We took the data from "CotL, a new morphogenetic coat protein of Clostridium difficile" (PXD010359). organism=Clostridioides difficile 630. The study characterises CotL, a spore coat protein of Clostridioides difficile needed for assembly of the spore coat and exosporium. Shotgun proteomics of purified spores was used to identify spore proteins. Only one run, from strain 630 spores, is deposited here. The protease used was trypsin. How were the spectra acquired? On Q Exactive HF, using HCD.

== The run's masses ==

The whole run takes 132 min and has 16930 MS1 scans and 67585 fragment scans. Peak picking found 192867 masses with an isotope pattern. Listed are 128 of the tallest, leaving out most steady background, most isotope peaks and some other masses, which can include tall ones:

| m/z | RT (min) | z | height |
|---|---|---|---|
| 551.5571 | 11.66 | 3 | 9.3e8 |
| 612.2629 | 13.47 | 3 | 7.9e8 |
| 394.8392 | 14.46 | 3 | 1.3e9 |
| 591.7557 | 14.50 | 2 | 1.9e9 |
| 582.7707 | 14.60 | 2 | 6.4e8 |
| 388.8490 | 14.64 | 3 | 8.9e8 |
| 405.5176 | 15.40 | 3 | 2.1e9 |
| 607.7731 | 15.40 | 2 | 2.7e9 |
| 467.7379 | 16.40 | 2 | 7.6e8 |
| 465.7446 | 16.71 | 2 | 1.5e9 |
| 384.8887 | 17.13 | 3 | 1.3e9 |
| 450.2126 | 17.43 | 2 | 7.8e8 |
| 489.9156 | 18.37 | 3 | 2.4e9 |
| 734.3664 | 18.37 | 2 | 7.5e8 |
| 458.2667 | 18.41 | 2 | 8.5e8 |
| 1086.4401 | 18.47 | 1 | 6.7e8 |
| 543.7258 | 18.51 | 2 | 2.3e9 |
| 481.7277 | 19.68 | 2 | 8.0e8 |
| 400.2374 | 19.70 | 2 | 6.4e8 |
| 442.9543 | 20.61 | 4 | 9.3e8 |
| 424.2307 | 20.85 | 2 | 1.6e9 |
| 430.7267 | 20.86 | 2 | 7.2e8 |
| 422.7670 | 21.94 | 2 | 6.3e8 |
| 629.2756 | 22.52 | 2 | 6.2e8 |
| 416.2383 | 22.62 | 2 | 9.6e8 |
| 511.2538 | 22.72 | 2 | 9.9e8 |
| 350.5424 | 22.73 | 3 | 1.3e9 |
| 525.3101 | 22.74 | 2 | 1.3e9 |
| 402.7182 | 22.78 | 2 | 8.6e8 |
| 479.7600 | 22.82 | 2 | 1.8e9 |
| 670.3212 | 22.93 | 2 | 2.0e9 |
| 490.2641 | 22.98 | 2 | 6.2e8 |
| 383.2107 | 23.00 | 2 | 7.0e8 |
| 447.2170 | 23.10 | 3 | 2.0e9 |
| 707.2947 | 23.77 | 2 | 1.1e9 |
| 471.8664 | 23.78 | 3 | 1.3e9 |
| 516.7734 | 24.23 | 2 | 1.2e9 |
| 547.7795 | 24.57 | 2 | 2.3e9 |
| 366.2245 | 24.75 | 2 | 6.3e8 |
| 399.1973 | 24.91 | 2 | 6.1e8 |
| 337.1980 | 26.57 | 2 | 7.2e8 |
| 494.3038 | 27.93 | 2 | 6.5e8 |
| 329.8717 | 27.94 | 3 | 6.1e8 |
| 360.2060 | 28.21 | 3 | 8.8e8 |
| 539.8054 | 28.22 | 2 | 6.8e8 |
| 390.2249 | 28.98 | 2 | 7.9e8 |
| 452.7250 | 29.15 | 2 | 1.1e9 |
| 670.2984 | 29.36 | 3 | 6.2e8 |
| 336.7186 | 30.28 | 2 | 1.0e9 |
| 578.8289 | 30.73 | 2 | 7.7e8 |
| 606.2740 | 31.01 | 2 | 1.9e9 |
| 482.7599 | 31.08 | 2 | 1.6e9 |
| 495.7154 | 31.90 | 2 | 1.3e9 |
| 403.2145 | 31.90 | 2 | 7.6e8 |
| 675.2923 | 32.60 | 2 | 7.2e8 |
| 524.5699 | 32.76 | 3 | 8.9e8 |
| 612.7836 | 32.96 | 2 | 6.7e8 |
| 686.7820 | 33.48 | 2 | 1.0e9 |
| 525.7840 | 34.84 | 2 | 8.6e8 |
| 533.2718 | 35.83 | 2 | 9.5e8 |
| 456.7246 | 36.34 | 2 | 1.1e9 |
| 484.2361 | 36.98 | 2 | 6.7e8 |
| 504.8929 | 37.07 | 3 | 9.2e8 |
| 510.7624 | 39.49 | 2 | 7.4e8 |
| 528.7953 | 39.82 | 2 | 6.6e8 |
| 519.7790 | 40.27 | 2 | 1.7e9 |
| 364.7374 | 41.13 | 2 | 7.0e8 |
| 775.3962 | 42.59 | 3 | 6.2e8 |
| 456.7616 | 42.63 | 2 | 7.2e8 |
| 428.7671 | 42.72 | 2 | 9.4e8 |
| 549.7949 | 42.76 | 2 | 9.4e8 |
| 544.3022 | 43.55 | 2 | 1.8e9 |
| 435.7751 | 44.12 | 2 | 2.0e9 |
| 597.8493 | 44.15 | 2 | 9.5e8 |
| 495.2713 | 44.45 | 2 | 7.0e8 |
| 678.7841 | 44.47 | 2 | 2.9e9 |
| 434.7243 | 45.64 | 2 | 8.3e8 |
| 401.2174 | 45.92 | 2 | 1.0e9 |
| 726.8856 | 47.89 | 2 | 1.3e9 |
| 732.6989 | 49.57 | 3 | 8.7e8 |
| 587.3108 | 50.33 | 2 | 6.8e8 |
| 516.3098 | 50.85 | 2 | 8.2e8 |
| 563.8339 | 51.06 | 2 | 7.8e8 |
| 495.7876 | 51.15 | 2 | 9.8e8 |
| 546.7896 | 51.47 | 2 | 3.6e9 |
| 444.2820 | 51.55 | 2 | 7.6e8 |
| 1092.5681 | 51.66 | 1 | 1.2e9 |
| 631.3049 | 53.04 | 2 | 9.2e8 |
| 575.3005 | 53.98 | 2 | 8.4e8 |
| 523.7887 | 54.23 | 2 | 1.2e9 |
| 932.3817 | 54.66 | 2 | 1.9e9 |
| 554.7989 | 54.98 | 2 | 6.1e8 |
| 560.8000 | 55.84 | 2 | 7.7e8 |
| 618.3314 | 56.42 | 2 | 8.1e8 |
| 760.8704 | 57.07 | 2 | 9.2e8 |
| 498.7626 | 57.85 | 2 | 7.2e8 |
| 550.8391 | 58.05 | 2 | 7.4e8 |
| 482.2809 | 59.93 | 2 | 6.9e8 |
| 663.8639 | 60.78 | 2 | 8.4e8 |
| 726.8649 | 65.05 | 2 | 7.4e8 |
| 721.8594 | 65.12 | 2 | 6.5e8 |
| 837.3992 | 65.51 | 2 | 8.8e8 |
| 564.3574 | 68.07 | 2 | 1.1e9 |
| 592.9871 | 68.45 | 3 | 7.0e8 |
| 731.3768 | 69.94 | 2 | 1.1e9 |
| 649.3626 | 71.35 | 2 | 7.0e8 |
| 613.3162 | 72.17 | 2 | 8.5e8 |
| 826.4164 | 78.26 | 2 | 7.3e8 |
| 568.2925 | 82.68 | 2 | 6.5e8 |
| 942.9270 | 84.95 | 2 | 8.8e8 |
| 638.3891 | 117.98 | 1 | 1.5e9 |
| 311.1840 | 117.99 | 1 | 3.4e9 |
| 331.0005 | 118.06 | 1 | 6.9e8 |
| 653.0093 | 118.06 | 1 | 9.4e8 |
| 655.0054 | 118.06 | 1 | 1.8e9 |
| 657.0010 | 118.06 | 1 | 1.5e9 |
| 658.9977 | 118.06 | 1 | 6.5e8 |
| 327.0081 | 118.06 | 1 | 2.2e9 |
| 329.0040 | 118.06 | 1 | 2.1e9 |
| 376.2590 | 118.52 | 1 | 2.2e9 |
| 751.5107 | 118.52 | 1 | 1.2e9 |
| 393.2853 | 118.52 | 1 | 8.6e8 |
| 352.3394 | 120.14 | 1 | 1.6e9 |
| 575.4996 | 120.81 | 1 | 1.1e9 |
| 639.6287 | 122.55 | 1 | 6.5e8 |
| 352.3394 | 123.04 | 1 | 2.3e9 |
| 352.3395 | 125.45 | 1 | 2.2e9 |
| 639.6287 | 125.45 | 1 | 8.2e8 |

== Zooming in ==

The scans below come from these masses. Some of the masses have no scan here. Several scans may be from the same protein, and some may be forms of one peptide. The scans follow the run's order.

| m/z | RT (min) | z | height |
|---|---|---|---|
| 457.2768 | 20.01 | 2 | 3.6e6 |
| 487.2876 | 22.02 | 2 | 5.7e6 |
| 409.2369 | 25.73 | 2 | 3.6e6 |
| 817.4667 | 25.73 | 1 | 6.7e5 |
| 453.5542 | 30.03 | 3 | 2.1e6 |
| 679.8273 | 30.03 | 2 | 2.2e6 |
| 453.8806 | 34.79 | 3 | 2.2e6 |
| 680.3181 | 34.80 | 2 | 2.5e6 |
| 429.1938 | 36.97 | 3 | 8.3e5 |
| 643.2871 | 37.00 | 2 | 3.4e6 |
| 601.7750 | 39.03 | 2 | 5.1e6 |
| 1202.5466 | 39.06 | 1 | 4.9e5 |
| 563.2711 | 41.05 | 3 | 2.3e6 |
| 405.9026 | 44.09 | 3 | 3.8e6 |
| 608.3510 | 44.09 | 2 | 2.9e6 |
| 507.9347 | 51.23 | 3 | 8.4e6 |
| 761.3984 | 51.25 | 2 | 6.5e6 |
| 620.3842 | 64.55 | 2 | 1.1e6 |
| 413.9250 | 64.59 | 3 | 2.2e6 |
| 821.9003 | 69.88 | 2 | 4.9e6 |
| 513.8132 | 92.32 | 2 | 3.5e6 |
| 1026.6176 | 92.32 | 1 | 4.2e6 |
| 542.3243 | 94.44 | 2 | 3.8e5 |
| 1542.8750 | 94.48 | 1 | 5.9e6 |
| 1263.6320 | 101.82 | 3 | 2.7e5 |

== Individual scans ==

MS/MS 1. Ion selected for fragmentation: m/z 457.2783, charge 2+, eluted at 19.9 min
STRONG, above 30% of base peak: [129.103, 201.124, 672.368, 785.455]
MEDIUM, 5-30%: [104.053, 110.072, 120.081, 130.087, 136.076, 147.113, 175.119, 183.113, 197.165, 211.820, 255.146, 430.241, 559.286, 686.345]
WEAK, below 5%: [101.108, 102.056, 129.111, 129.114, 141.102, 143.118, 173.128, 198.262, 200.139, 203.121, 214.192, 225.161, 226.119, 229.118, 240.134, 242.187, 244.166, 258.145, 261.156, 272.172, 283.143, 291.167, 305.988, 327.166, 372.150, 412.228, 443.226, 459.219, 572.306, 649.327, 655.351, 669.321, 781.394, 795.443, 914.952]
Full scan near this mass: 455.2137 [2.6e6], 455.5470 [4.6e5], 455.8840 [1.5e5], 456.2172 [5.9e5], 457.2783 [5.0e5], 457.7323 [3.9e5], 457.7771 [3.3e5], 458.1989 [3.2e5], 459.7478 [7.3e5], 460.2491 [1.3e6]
Annotated peaks: 175.119 [y1+ +R] | 272.172 [y2+ +P] | 430.241 [y4+ +GT] | 559.286 [y5+ +E] | 672.368 [y6+ +L] | 785.455 [y7+ +I] | 242.187 [b2+ +KI] | 255.146 [y2-NH3+] | 412.228 [y4-H2O+] | 655.351 [y6-NH3+] | 225.161 [b2-NH3+] | 101.108 [a1+] | 214.192 [a2+] | 102.056 [immonium E] | 129.114 [immonium R]
Leading candidate: KILEGTPR (99%)
Source protein: Energy-coupling factor transporter ATP-binding protein EcfA1 (ecfA1, Q18CJ0)

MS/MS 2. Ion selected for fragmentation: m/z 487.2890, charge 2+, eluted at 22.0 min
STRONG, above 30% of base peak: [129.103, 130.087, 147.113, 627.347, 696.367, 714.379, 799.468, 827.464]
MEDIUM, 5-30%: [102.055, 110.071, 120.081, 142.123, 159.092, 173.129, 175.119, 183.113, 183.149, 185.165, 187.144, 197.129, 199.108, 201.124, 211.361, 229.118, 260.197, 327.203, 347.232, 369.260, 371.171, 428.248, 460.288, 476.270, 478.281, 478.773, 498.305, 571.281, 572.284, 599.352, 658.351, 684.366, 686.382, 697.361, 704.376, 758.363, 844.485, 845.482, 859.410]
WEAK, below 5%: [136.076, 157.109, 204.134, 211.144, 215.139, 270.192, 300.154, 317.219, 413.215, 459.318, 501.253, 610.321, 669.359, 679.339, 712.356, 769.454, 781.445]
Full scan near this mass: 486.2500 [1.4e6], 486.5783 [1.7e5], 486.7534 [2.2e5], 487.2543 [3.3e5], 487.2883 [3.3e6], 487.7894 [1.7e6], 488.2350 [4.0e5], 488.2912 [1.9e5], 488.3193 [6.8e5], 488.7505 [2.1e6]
Annotated peaks: 147.113 [y1+ +K] | 260.197 [y2+ +L] | 347.232 [y3+ +S] | 476.270 [y4+ +E] | 704.376 [y6+ +VE] | 270.192 [b2+ +RI] | 369.260 [b3+ +V] | 498.305 [b4+ +E] | 627.347 [b5+ +E] | 714.379 [b6+ +S] | 827.464 [b7+ +L] | 129.103 [y1-H2O+] | 130.087 [y1-NH3+] | 610.321 [b5-NH3+] | 696.367 [b6-H2O+] | 599.352 [a5+] | 686.382 [a6+] | 799.468 [a7+] | 478.281 [p-H2O++] | 478.773 [p-NH3++] | 173.129 [internal-SL-CO] | 183.113 [internal-SL-H2O] | 201.124 [internal-SL] | 229.118 [internal-VE] | 102.055 [immonium E]
Leading candidate: RIVEESLK (99%)
Source protein: Energy-coupling factor transporter ATP-binding protein EcfA1 (ecfA1, Q18CJ0)

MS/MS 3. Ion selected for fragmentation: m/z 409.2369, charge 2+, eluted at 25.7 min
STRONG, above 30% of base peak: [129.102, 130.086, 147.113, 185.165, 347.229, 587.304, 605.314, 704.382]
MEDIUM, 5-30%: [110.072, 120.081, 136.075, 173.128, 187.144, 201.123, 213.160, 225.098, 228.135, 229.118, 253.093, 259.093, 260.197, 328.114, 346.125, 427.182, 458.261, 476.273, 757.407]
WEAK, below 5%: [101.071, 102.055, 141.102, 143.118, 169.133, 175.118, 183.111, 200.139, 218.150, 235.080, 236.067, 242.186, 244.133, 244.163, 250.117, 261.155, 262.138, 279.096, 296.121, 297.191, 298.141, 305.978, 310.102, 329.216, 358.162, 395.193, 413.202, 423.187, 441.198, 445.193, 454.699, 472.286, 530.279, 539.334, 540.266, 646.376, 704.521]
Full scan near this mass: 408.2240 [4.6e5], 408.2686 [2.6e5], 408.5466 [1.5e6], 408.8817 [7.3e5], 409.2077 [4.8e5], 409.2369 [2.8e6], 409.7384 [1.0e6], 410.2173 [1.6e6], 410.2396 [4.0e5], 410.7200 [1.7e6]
Compared with scan 2, the neutral mass is about 156.10 Da lighter. Shared peaks include that scan's y1+, y2+, y3+, y4+ and y6+. Moved by the same mass: scan 2's b3+ to 213.160 (b2+ here).
Annotated peaks: 147.113 [y1+ +K] | 260.197 [y2+ +L] | 347.229 [y3+ +S] | 476.273 [y4+ +E] | 605.314 [y5+ +E] | 704.382 [y6+ +V] | 213.160 [b2+ +IV] | 129.102 [y1-H2O+] | 130.086 [y1-NH3+] | 242.186 [y2-H2O+] | 329.216 [y3-H2O+] | 458.261 [y4-H2O+] | 587.304 [y5-H2O+] | 540.266 [b5-H2O+] | 185.165 [a2+] | 173.128 [internal-SL-CO] | 183.111 [internal-SL-H2O] | 201.123 [internal-SL] | 229.118 [internal-VE] | 259.093 [internal-EE] | 328.114 [internal-EES-H2O] | 346.125 [internal-EES] | 358.162 [internal-VEE] | 445.193 [internal-VEES] | 102.055 [immonium E]
Leading candidate: IVEESLK (99%)
Source protein: Energy-coupling factor transporter ATP-binding protein EcfA1 (ecfA1, Q18CJ0) (or a close relative)

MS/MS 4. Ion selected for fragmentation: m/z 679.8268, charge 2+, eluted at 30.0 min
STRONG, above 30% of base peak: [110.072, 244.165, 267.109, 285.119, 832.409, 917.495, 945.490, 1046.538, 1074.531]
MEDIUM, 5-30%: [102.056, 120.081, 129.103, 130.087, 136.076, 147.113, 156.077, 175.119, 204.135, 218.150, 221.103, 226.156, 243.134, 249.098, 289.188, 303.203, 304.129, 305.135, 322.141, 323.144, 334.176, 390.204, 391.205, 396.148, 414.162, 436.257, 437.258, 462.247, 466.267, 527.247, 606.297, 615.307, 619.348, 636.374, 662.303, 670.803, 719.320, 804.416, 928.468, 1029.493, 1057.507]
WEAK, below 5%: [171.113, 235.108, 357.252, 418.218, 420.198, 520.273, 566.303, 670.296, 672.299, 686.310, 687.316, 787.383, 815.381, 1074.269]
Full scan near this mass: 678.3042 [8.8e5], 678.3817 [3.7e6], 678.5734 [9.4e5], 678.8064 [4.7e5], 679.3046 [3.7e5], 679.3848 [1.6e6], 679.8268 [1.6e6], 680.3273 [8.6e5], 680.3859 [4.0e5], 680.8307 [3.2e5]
Annotated peaks: 285.119 [y2+ +HE] | 414.162 [y3+ +E] | 527.247 [y4+ +I] | 662.303 [b6+] | 719.320 [b7+ +G] | 832.409 [b8+ +I] | 945.490 [b9+ +I] | 1074.531 [b10+ +E] | 606.297 [b11++ +H] | 267.109 [y2-H2O+] | 396.148 [y3-H2O+] | 323.144 [b6-NH3++] | 815.381 [b8-NH3+] | 928.468 [b9-NH3+] | 1057.507 [b10-NH3+] | 804.416 [a8+] | 917.495 [a9+] | 1046.538 [a10+] | 171.113 [internal-GI] | 243.134 [internal-IE] | 334.176 [internal-YGI] | 102.056 [immonium E] | 110.072 [immonium H] | 136.076 [immonium Y]
Leading candidate: RNNGGYGIIEHE (99%)
Source protein: Ribosome hibernation promoting factor (hpf, A0AB74R2X6)

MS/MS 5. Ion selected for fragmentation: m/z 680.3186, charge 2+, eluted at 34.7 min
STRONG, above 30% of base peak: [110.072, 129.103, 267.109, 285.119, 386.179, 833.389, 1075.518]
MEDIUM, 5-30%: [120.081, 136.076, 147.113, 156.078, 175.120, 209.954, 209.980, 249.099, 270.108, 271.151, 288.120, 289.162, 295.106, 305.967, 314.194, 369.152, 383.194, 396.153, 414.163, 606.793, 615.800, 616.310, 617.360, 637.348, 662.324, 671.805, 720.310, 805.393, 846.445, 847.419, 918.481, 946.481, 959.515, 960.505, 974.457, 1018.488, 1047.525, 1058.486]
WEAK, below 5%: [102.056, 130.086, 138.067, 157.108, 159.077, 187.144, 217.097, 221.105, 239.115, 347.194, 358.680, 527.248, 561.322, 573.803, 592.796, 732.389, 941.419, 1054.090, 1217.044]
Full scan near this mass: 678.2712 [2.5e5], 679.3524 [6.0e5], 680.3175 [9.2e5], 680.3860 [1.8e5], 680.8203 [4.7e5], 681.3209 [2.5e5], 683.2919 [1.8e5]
Compared with scan 4, the neutral mass is about 0.98 Da heavier. Shared peaks include that scan's y2+, y3+ and y4+. Shifted by that mass, divided by the ion's charge: scan 4's b7+ to 720.310, b8+ to 833.389, b9+ to 946.481, b10+ to 1075.518, b11++ to 606.793.
Annotated peaks: 285.119 [y2+ +HE] | 414.163 [y3+ +E] | 527.248 [y4+ +I] | 974.457 [y9+] | 271.151 [b2+ +RN] | 386.179 [b3+ +N[Deamidated]] | 720.310 [b7+] | 833.389 [b8+ +I] | 946.481 [b9+ +I] | 1075.518 [b10+ +E] | 606.793 [b11++ +H] | 267.109 [y2-H2O+] | 396.153 [y3-H2O+] | 369.152 [b3-NH3+] | 1058.486 [b10-NH3+] | 805.393 [a8+] | 918.481 [a9+] | 1047.525 [a10+] | 671.805 [p-NH3++] | 102.056 [immonium E] | 110.072 [immonium H] | 136.076 [immonium Y]
Leading candidate: RNN[Deamidated]GGYGIIEHE (99%)
Source protein: Ribosome hibernation promoting factor (hpf, A0AB74R2X6)

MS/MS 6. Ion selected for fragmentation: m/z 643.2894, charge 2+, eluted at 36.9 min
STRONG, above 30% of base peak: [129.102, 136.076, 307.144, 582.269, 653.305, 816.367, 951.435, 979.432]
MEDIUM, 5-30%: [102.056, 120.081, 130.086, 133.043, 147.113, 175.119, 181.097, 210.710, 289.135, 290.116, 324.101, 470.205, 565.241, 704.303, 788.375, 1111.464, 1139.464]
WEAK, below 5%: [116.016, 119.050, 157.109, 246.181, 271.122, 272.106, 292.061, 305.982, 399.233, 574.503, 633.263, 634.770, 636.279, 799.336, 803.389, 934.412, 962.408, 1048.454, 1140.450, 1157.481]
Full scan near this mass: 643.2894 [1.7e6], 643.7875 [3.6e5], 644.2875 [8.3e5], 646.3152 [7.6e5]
Annotated peaks: 147.113 [y1+ +K] | 307.144 [y2+ +C[Carbamidomethyl]] | 470.205 [y3+ +Y] | 633.263 [y4+ +Y] | 704.303 [y5+ +A] | 565.241 [y8++ +YFD] | 582.269 [b4+] | 653.305 [b5+ +A] | 816.367 [b6+ +Y] | 979.432 [b7+ +Y] | 1139.464 [b8+ +C[Carbamidomethyl]] | 129.102 [y1-H2O+] | 130.086 [y1-NH3+] | 289.135 [y2-H2O+] | 290.116 [y2-NH3+] | 1111.464 [y8-H2O+] | 636.279 [b5-NH3+] | 799.336 [b6-NH3+] | 962.408 [b7-NH3+] | 788.375 [a6+] | 951.435 [a7+] | 634.770 [p-NH3++] | 324.101 [internal-YC[Carbamidomethyl]] | 120.081 [immonium F] | 133.043 [immonium C(cam)] | 136.076 [immonium Y]
Leading candidate: RYFDAYYC[Carbamidomethyl]K (99%)
Source protein: LUD domain-containing protein (CD630_15100, Q18C30)

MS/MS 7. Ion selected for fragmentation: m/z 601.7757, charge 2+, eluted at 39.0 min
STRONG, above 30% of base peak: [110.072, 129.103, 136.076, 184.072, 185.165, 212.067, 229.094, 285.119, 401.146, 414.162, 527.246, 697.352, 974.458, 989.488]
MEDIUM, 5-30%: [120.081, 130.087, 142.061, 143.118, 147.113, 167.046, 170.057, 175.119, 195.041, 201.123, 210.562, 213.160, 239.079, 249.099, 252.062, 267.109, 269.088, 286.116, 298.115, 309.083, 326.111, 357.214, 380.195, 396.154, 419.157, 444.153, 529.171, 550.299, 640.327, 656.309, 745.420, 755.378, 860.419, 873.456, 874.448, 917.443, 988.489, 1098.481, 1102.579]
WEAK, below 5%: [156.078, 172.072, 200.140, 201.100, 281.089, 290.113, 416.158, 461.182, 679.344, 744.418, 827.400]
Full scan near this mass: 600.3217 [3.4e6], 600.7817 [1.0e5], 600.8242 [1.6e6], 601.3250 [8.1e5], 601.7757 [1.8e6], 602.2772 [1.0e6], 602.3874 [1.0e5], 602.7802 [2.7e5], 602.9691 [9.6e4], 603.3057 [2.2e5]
Against scan 4, this peptide measures about 156.10 Da lighter. The peaks in common include that scan's y2+, y3+ and y4+.
Annotated peaks: 285.119 [y2+ +HE] | 414.162 [y3+ +E] | 527.246 [y4+ +I] | 640.327 [y5+ +I] | 697.352 [y6+ +G] | 860.419 [y7+ +Y] | 917.443 [y8+ +G] | 974.458 [y9+ +G] | 229.094 [b2+ +NN] | 286.116 [b3+ +G] | 267.109 [y2-H2O+] | 396.154 [y3-H2O+] | 679.344 [y6-H2O+] | 212.067 [b2-NH3+] | 269.088 [b3-NH3+] | 326.111 [b4-NH3+] | 201.100 [a2+] | 172.072 [internal-NG] | 380.195 [internal-IEH] | 110.072 [immonium H] | 136.076 [immonium Y]
Leading candidate: NNGGYGIIEHE (99%)
Source protein: Ribosome hibernation promoting factor (hpf, A0AB74R2X6)

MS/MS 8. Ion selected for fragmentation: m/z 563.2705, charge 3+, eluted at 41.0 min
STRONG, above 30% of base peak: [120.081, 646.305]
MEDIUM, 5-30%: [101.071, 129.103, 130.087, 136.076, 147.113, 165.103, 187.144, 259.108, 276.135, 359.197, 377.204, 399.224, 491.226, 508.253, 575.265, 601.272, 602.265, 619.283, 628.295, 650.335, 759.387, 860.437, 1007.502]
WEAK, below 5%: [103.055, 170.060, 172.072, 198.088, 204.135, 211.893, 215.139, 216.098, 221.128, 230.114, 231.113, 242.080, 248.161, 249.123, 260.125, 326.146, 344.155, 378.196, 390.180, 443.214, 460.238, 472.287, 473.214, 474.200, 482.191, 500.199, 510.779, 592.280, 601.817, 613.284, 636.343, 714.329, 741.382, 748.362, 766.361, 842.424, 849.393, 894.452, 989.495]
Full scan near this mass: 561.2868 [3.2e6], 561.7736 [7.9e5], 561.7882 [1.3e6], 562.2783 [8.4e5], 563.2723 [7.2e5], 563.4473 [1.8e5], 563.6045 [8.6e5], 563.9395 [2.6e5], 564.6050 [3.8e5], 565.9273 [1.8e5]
Annotated peaks: no assignments
Leading candidate: unassigned

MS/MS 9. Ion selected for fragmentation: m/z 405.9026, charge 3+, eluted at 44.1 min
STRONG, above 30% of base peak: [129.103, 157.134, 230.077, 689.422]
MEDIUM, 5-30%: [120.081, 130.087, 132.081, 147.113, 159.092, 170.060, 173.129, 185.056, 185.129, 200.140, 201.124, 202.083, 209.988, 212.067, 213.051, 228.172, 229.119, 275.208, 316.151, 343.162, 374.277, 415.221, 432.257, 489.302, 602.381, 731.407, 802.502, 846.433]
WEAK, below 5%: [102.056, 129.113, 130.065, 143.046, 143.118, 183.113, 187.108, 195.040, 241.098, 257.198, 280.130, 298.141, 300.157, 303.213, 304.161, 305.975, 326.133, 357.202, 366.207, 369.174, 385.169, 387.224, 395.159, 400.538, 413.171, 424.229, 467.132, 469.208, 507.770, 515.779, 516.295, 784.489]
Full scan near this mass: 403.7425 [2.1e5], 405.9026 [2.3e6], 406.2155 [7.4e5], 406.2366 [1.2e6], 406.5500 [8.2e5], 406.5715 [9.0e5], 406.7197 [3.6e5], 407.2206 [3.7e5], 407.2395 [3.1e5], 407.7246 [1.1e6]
Annotated peaks: 147.113 [y1+ +K] | 275.208 [y2+ +K] | 374.277 [y3+ +V] | 489.302 [y4+ +D] | 602.381 [y5+ +L] | 689.422 [y6+ +S] | 802.502 [y7+ +L] | 516.295 [y9++ +DN] | 185.129 [b2+ +AI] | 300.157 [b3+ +D] | 129.103 [y1-H2O+] | 130.087 [y1-NH3+] | 257.198 [y2-H2O+] | 784.489 [y7-H2O+] | 507.770 [y9-NH3++] | 157.134 [a2+] | 173.129 [internal-LS-CO] | 183.113 [internal-LS-H2O] | 201.124 [internal-LS] | 202.083 [internal-DN-CO] | 228.172 [internal-VK] | 229.119 [internal-ID] | 230.077 [internal-DN] | 298.141 [internal-SLD-H2O] | 316.151 [internal-SLD] | 343.162 [internal-IDN] | 415.221 [internal-SLDV]
Leading candidate: AIDNLSLDVKK (99%)
Source protein: Energy-coupling factor transporter ATP-binding protein EcfA1 (ecfA1, Q18CJ0)

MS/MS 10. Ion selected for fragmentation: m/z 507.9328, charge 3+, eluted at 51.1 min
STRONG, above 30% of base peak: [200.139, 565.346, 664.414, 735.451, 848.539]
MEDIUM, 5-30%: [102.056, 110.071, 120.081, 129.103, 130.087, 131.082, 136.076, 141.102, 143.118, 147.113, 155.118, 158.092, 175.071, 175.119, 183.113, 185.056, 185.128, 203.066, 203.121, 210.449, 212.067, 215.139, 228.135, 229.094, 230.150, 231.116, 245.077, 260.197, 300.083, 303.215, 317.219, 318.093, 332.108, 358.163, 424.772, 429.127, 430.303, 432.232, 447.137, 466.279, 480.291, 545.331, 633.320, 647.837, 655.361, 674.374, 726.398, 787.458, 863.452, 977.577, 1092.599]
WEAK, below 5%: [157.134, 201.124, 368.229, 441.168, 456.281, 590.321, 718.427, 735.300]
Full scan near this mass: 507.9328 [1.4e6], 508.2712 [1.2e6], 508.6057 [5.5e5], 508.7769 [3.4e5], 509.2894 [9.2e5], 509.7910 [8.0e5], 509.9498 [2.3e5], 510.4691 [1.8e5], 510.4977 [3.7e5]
Annotated peaks: 175.119 [y1+ +R] | 303.215 [y2+ +K] | 466.279 [y3+ +Y] | 565.346 [y4+ +V] | 664.414 [y5+ +V] | 735.451 [y6+ +A] | 368.229 [y6++] | 848.539 [y7+ +I] | 424.772 [y7++] | 977.577 [y8+ +E] | 1092.599 [y9+ +D] | 590.321 [y10++ +S] | 647.837 [y11++ +D] | 228.135 [b2+ +NI] | 158.092 [y1-NH3+] | 718.427 [y6-NH3+] | 480.291 [y8-H2O++] | 200.139 [a2+] | 157.134 [internal-IA-CO] | 175.071 [internal-DS-CO] | 185.056 [internal-DS-H2O] | 185.128 [internal-IA] | 203.066 [internal-DS] | 245.077 [internal-DE] | 300.083 [internal-DSD-H2O] | 318.093 [internal-DSD] | 332.108 [internal-SDE] | 358.163 [internal-DEI] | 447.137 [internal-DSDE] | 102.056 [immonium E] | 136.076 [immonium Y]
Leading candidate: NIDSDEIAVVYKR (99%)
Source protein: Ribosome hibernation promoting factor (hpf, A0AB74R2X6)

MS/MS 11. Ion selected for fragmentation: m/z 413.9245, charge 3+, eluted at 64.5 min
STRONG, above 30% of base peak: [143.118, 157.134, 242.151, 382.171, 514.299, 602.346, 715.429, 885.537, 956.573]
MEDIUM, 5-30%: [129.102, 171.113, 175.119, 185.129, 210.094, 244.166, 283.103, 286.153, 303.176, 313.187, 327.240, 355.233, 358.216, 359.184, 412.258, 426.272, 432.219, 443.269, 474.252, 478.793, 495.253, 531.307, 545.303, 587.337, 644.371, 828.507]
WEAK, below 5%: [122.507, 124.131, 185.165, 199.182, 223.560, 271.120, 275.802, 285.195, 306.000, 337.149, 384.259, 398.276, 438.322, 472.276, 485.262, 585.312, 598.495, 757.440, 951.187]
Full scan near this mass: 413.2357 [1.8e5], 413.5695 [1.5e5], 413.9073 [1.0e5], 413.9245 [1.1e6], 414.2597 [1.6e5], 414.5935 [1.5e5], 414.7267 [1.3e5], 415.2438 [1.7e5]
Annotated peaks: 244.166 [y2+ +PK] | 531.307 [y4+ +MR] | 602.346 [y5+ +A] | 715.429 [y6+ +I] | 358.216 [y6++] | 828.507 [y7+ +I] | 885.537 [y8+ +G] | 443.269 [y8++] | 956.573 [y9+ +A] | 478.793 [y9++] | 171.113 [b2+ +VA] | 355.233 [b4+ +IA] | 412.258 [b5+ +G] | 129.102 [y1-H2O+] | 585.312 [y5-NH3+] | 143.118 [a2+] | 327.240 [a4+] | 384.259 [a5+] | 157.134 [internal-AI-CO] | 185.129 [internal-AI] | 242.151 [internal-IAG] | 313.187 [internal-AIAG] | 359.184 [internal-AMR]
Leading candidate: VAIAGIIAMRPK (99%)
Source protein: Energy-coupling factor transporter ATP-binding protein EcfA1 (ecfA1, Q18CJ0)

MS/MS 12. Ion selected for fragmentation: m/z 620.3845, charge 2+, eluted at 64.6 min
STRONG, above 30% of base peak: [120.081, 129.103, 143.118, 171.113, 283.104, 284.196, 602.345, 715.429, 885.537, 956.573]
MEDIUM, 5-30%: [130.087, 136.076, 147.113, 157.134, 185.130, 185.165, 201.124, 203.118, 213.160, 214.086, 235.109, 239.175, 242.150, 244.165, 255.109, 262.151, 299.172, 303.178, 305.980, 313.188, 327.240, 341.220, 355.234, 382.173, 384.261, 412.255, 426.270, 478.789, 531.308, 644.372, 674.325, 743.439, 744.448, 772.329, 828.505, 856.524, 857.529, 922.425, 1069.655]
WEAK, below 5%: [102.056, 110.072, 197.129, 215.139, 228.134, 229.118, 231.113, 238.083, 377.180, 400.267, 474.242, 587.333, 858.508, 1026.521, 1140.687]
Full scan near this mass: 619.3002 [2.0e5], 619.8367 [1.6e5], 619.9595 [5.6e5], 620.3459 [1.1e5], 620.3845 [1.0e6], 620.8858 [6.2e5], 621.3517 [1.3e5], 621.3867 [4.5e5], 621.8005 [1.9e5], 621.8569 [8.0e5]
Same neutral mass as scan 11, in a different charge state and at about the same time. The peaks in common include that scan's y2+, y4+, y5+, y6+, y7+, y8+, y9+ and y9++.
Annotated peaks: 147.113 [y1+ +K] | 244.165 [y2+ +P] | 400.267 [y3+ +R] | 531.308 [y4+ +M] | 602.345 [y5+ +A] | 715.429 [y6+ +I] | 828.505 [y7+ +I] | 885.537 [y8+ +G] | 956.573 [y9+ +A] | 478.789 [y9++] | 1069.655 [y10+ +I] | 1140.687 [y11+ +A] | 171.113 [b2+ +VA] | 284.196 [b3+ +I] | 355.234 [b4+ +A] | 412.255 [b5+ +G] | 129.103 [y1-H2O+] | 130.087 [y1-NH3+] | 143.118 [a2+] | 327.240 [a4+] | 384.261 [a5+] | 157.134 [internal-AI-CO] | 185.130 [internal-AI] | 242.150 [internal-IAG] | 313.188 [internal-AIAG]
Leading candidate: VAIAGIIAMRPK (99%)
Source protein: Energy-coupling factor transporter ATP-binding protein EcfA1 (ecfA1, Q18CJ0)

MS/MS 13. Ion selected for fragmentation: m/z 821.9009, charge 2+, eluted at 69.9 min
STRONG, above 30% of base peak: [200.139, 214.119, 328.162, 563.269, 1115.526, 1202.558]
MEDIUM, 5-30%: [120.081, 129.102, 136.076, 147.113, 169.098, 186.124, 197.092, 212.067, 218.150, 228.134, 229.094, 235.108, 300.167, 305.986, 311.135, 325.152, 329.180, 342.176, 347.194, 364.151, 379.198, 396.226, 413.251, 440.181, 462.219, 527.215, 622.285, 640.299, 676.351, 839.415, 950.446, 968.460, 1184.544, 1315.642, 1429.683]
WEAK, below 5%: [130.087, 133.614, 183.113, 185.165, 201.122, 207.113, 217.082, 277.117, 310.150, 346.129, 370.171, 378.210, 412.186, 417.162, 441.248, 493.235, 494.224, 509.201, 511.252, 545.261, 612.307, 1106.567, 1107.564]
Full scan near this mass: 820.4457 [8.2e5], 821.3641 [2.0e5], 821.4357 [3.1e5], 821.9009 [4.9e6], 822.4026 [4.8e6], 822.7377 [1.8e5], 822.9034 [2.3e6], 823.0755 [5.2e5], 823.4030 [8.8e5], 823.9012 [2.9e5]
Annotated peaks: 147.113 [y1+ +K] | 218.150 [y2+ +A] | 347.194 [y3+ +E] | 462.219 [y4+ +D] | 563.269 [y5+ +T] | 676.351 [y6+ +I] | 839.415 [y7+ +Y] | 968.460 [y8+ +E] | 1115.526 [y9+ +F] | 1202.558 [y10+ +S] | 1315.642 [y11+ +I] | 1429.683 [y12+ +N] | 214.119 [b2+ +VN] | 328.162 [b3+ +N] | 441.248 [b4+ +I] | 129.102 [y1-H2O+] | 130.087 [y1-NH3+] | 200.139 [y2-H2O+] | 201.122 [y2-NH3+] | 329.180 [y3-H2O+] | 545.261 [y5-H2O+] | 950.446 [y8-H2O+] | 1184.544 [y10-H2O+] | 197.092 [b2-NH3+] | 310.150 [b3-H2O+] | 311.135 [b3-NH3+] | 511.252 [b5-NH3+] | 186.124 [a2+] | 300.167 [a3+] | 413.251 [a4+] | 207.113 [internal-SF-CO] | 217.082 [internal-TD] | 228.134 [internal-NI] | 229.094 [internal-NN] | 235.108 [internal-SF] | 277.117 [internal-FE] | 342.176 [internal-NNI] | 364.151 [internal-SFE] | 417.162 [internal-TDEA] | 440.181 [internal-FEY] | 527.215 [internal-SFEY] | 120.081 [immonium F] | 136.076 [immonium Y]
Leading candidate: VNNISFEYITDEAK (99%)
Source protein: Energy-coupling factor transporter ATP-binding protein EcfA1 (ecfA1, Q18CJ0)

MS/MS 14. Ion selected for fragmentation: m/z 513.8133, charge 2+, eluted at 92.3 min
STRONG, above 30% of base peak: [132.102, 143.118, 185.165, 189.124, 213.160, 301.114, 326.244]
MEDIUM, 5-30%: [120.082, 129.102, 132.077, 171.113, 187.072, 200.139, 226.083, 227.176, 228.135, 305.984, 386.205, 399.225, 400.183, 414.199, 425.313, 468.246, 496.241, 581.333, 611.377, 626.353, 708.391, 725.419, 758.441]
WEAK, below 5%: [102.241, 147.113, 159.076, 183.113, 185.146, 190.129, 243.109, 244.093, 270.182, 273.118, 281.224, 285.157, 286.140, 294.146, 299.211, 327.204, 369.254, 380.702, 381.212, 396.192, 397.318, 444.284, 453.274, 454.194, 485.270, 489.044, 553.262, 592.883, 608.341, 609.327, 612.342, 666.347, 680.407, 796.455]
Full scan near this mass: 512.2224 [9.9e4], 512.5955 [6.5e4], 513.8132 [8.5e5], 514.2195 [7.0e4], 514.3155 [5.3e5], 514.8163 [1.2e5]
Annotated peaks: 132.102 [y1+ +L] | 189.124 [y2+ +G] | 213.160 [b2+ +VI] | 326.244 [b3+ +L] | 425.313 [b4+ +V] | 611.377 [b6+ +GE] | 725.419 [b7+ +N] | 171.113 [y2-H2O+] | 399.225 [y4-NH3+] | 796.455 [y8-H2O+] | 708.391 [b7-NH3+] | 185.165 [a2+] | 397.318 [a4+] | 159.076 [internal-GE-CO] | 187.072 [internal-GE] | 200.139 [internal-NL-CO] | 226.083 [internal-EN-H2O] | 227.176 [internal-IL] | 228.135 [internal-NL] | 244.093 [internal-EN] | 270.182 [internal-LVG] | 285.157 [internal-NLG] | 286.140 [internal-VGE] | 301.114 [internal-GEN] | 400.183 [internal-VGEN] | 414.199 [internal-GENL] | 190.129 [y2+ iso1]
Leading candidate: VILVGENLGL (99%)
Source protein: LUD domain-containing protein (CD630_15100, Q18C30)

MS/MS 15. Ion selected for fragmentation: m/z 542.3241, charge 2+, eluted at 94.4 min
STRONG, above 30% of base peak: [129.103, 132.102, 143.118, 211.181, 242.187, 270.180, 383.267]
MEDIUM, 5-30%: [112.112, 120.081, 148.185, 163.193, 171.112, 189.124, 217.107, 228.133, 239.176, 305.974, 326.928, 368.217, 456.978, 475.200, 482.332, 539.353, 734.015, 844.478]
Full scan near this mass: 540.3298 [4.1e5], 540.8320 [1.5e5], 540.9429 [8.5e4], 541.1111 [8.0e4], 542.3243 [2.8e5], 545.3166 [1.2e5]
Against scan 14, this peptide measures about 57.02 Da heavier. The peaks in common include that scan's y1+ and y2+. Moved by the same mass: scan 14's b2+ to 270.180, b3+ to 383.267, b4+ to 482.332.
Annotated peaks: 132.102 [y1+ +L] | 189.124 [y2+ +G] | 270.180 [b2+ +[Carbamidomethyl]-VI] | 383.267 [b3+ +L] | 482.332 [b4+ +V] | 539.353 [b5+ +G] | 171.112 [y2-H2O+] | 129.103 [a1+] | 242.187 [a2+] | 228.133 [internal-NL]
Leading candidate: [Carbamidomethyl]-VILVGENLGL (75%)
Source protein: LUD domain-containing protein (CD630_15100, Q18C30), if the peptide is right

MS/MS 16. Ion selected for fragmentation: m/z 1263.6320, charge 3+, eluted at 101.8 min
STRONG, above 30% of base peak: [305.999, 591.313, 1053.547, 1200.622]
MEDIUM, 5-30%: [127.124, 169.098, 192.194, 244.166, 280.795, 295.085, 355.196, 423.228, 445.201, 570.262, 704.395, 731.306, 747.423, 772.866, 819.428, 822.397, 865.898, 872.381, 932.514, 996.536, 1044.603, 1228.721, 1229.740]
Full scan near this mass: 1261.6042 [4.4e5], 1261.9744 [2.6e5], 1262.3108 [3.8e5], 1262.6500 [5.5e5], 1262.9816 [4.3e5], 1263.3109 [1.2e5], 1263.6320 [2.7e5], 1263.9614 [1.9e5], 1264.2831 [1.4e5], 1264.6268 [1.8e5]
Annotated peaks: 244.166 [y2+ +PK] | 996.536 [y9+] | 1053.547 [y10+ +G] | 1200.622 [y11+ +F] | 355.196 [y3-H2O+]
Leading candidate: QTAGM[Oxidation]VFQNPDNQIVATIVEEDVAFGPENLGIEPK at M+2 (50%)
Source protein: Energy-coupling factor transporter ATP-binding protein EcfA1 (ecfA1, Q18CJ0), if the peptide is right

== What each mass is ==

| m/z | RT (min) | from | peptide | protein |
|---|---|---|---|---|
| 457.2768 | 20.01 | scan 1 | KILEGTPR | ecfA1 |
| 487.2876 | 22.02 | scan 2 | RIVEESLK | ecfA1 |
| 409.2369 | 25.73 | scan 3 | IVEESLK | ecfA1 (or a close relative) |
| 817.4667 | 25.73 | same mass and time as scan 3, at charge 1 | IVEESLK | ecfA1 (or a close relative) |
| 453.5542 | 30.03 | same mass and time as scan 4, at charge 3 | RNNGGYGIIEHE | hpf |
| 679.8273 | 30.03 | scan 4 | RNNGGYGIIEHE | hpf |
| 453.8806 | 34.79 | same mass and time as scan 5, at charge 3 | RNN[Deamidated]GGYGIIEHE | hpf |
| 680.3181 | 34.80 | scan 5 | RNN[Deamidated]GGYGIIEHE | hpf |
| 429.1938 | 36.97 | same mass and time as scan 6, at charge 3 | RYFDAYYC[Carbamidomethyl]K | LUD domain-containing protein (Q18C30) |
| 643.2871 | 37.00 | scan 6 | RYFDAYYC[Carbamidomethyl]K | LUD domain-containing protein (Q18C30) |
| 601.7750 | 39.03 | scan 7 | NNGGYGIIEHE | hpf |
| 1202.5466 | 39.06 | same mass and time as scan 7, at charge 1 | NNGGYGIIEHE | hpf |
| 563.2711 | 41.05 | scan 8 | unassigned | - |
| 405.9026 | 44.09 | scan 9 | AIDNLSLDVKK | ecfA1 |
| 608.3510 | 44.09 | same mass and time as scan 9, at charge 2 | AIDNLSLDVKK | ecfA1 |
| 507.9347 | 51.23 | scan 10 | NIDSDEIAVVYKR | hpf |
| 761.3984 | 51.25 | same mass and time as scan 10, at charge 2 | NIDSDEIAVVYKR | hpf |
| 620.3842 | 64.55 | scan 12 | VAIAGIIAMRPK | ecfA1 |
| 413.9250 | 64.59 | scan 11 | VAIAGIIAMRPK | ecfA1 |
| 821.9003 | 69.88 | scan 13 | VNNISFEYITDEAK | ecfA1 |
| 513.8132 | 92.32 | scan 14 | VILVGENLGL | LUD domain-containing protein (Q18C30) |
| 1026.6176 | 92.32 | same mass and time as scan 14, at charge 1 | VILVGENLGL | LUD domain-containing protein (Q18C30) |
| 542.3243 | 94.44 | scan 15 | [Carbamidomethyl]-VILVGENLGL (uncertain) | LUD domain-containing protein (Q18C30), if the peptide is right |
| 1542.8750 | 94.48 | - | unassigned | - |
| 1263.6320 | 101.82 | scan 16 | QTAGM[Oxidation]VFQNPDNQIVATIVEEDVAFGPENLGIEPK at M+2 (uncertain) | ecfA1, if the peptide is right |

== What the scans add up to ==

- Scans 1, 2, 3, 9, 11, 12 and 13: 6 peptides of Energy-coupling factor transporter ATP-binding protein EcfA1 (ecfA1, Q18CJ0). These scans cover residues 7-20, 23-33, 121-128, 151-162 and 220-227 of its 277 residues. 1 of the peptides could also come from a close relative. Scan 16 may belong here too.
- Scans 4, 5, 7 and 10: 3 peptides of Ribosome hibernation promoting factor (hpf, A0AB74R2X6). These scans cover residues 160-183 of its 183 residues.
- Scans 6 and 14: 2 peptides of LUD domain-containing protein (CD630_15100, Q18C30). These scans cover residues 25-33 and 206-215 of its 215 residues. Scan 15 may belong here too.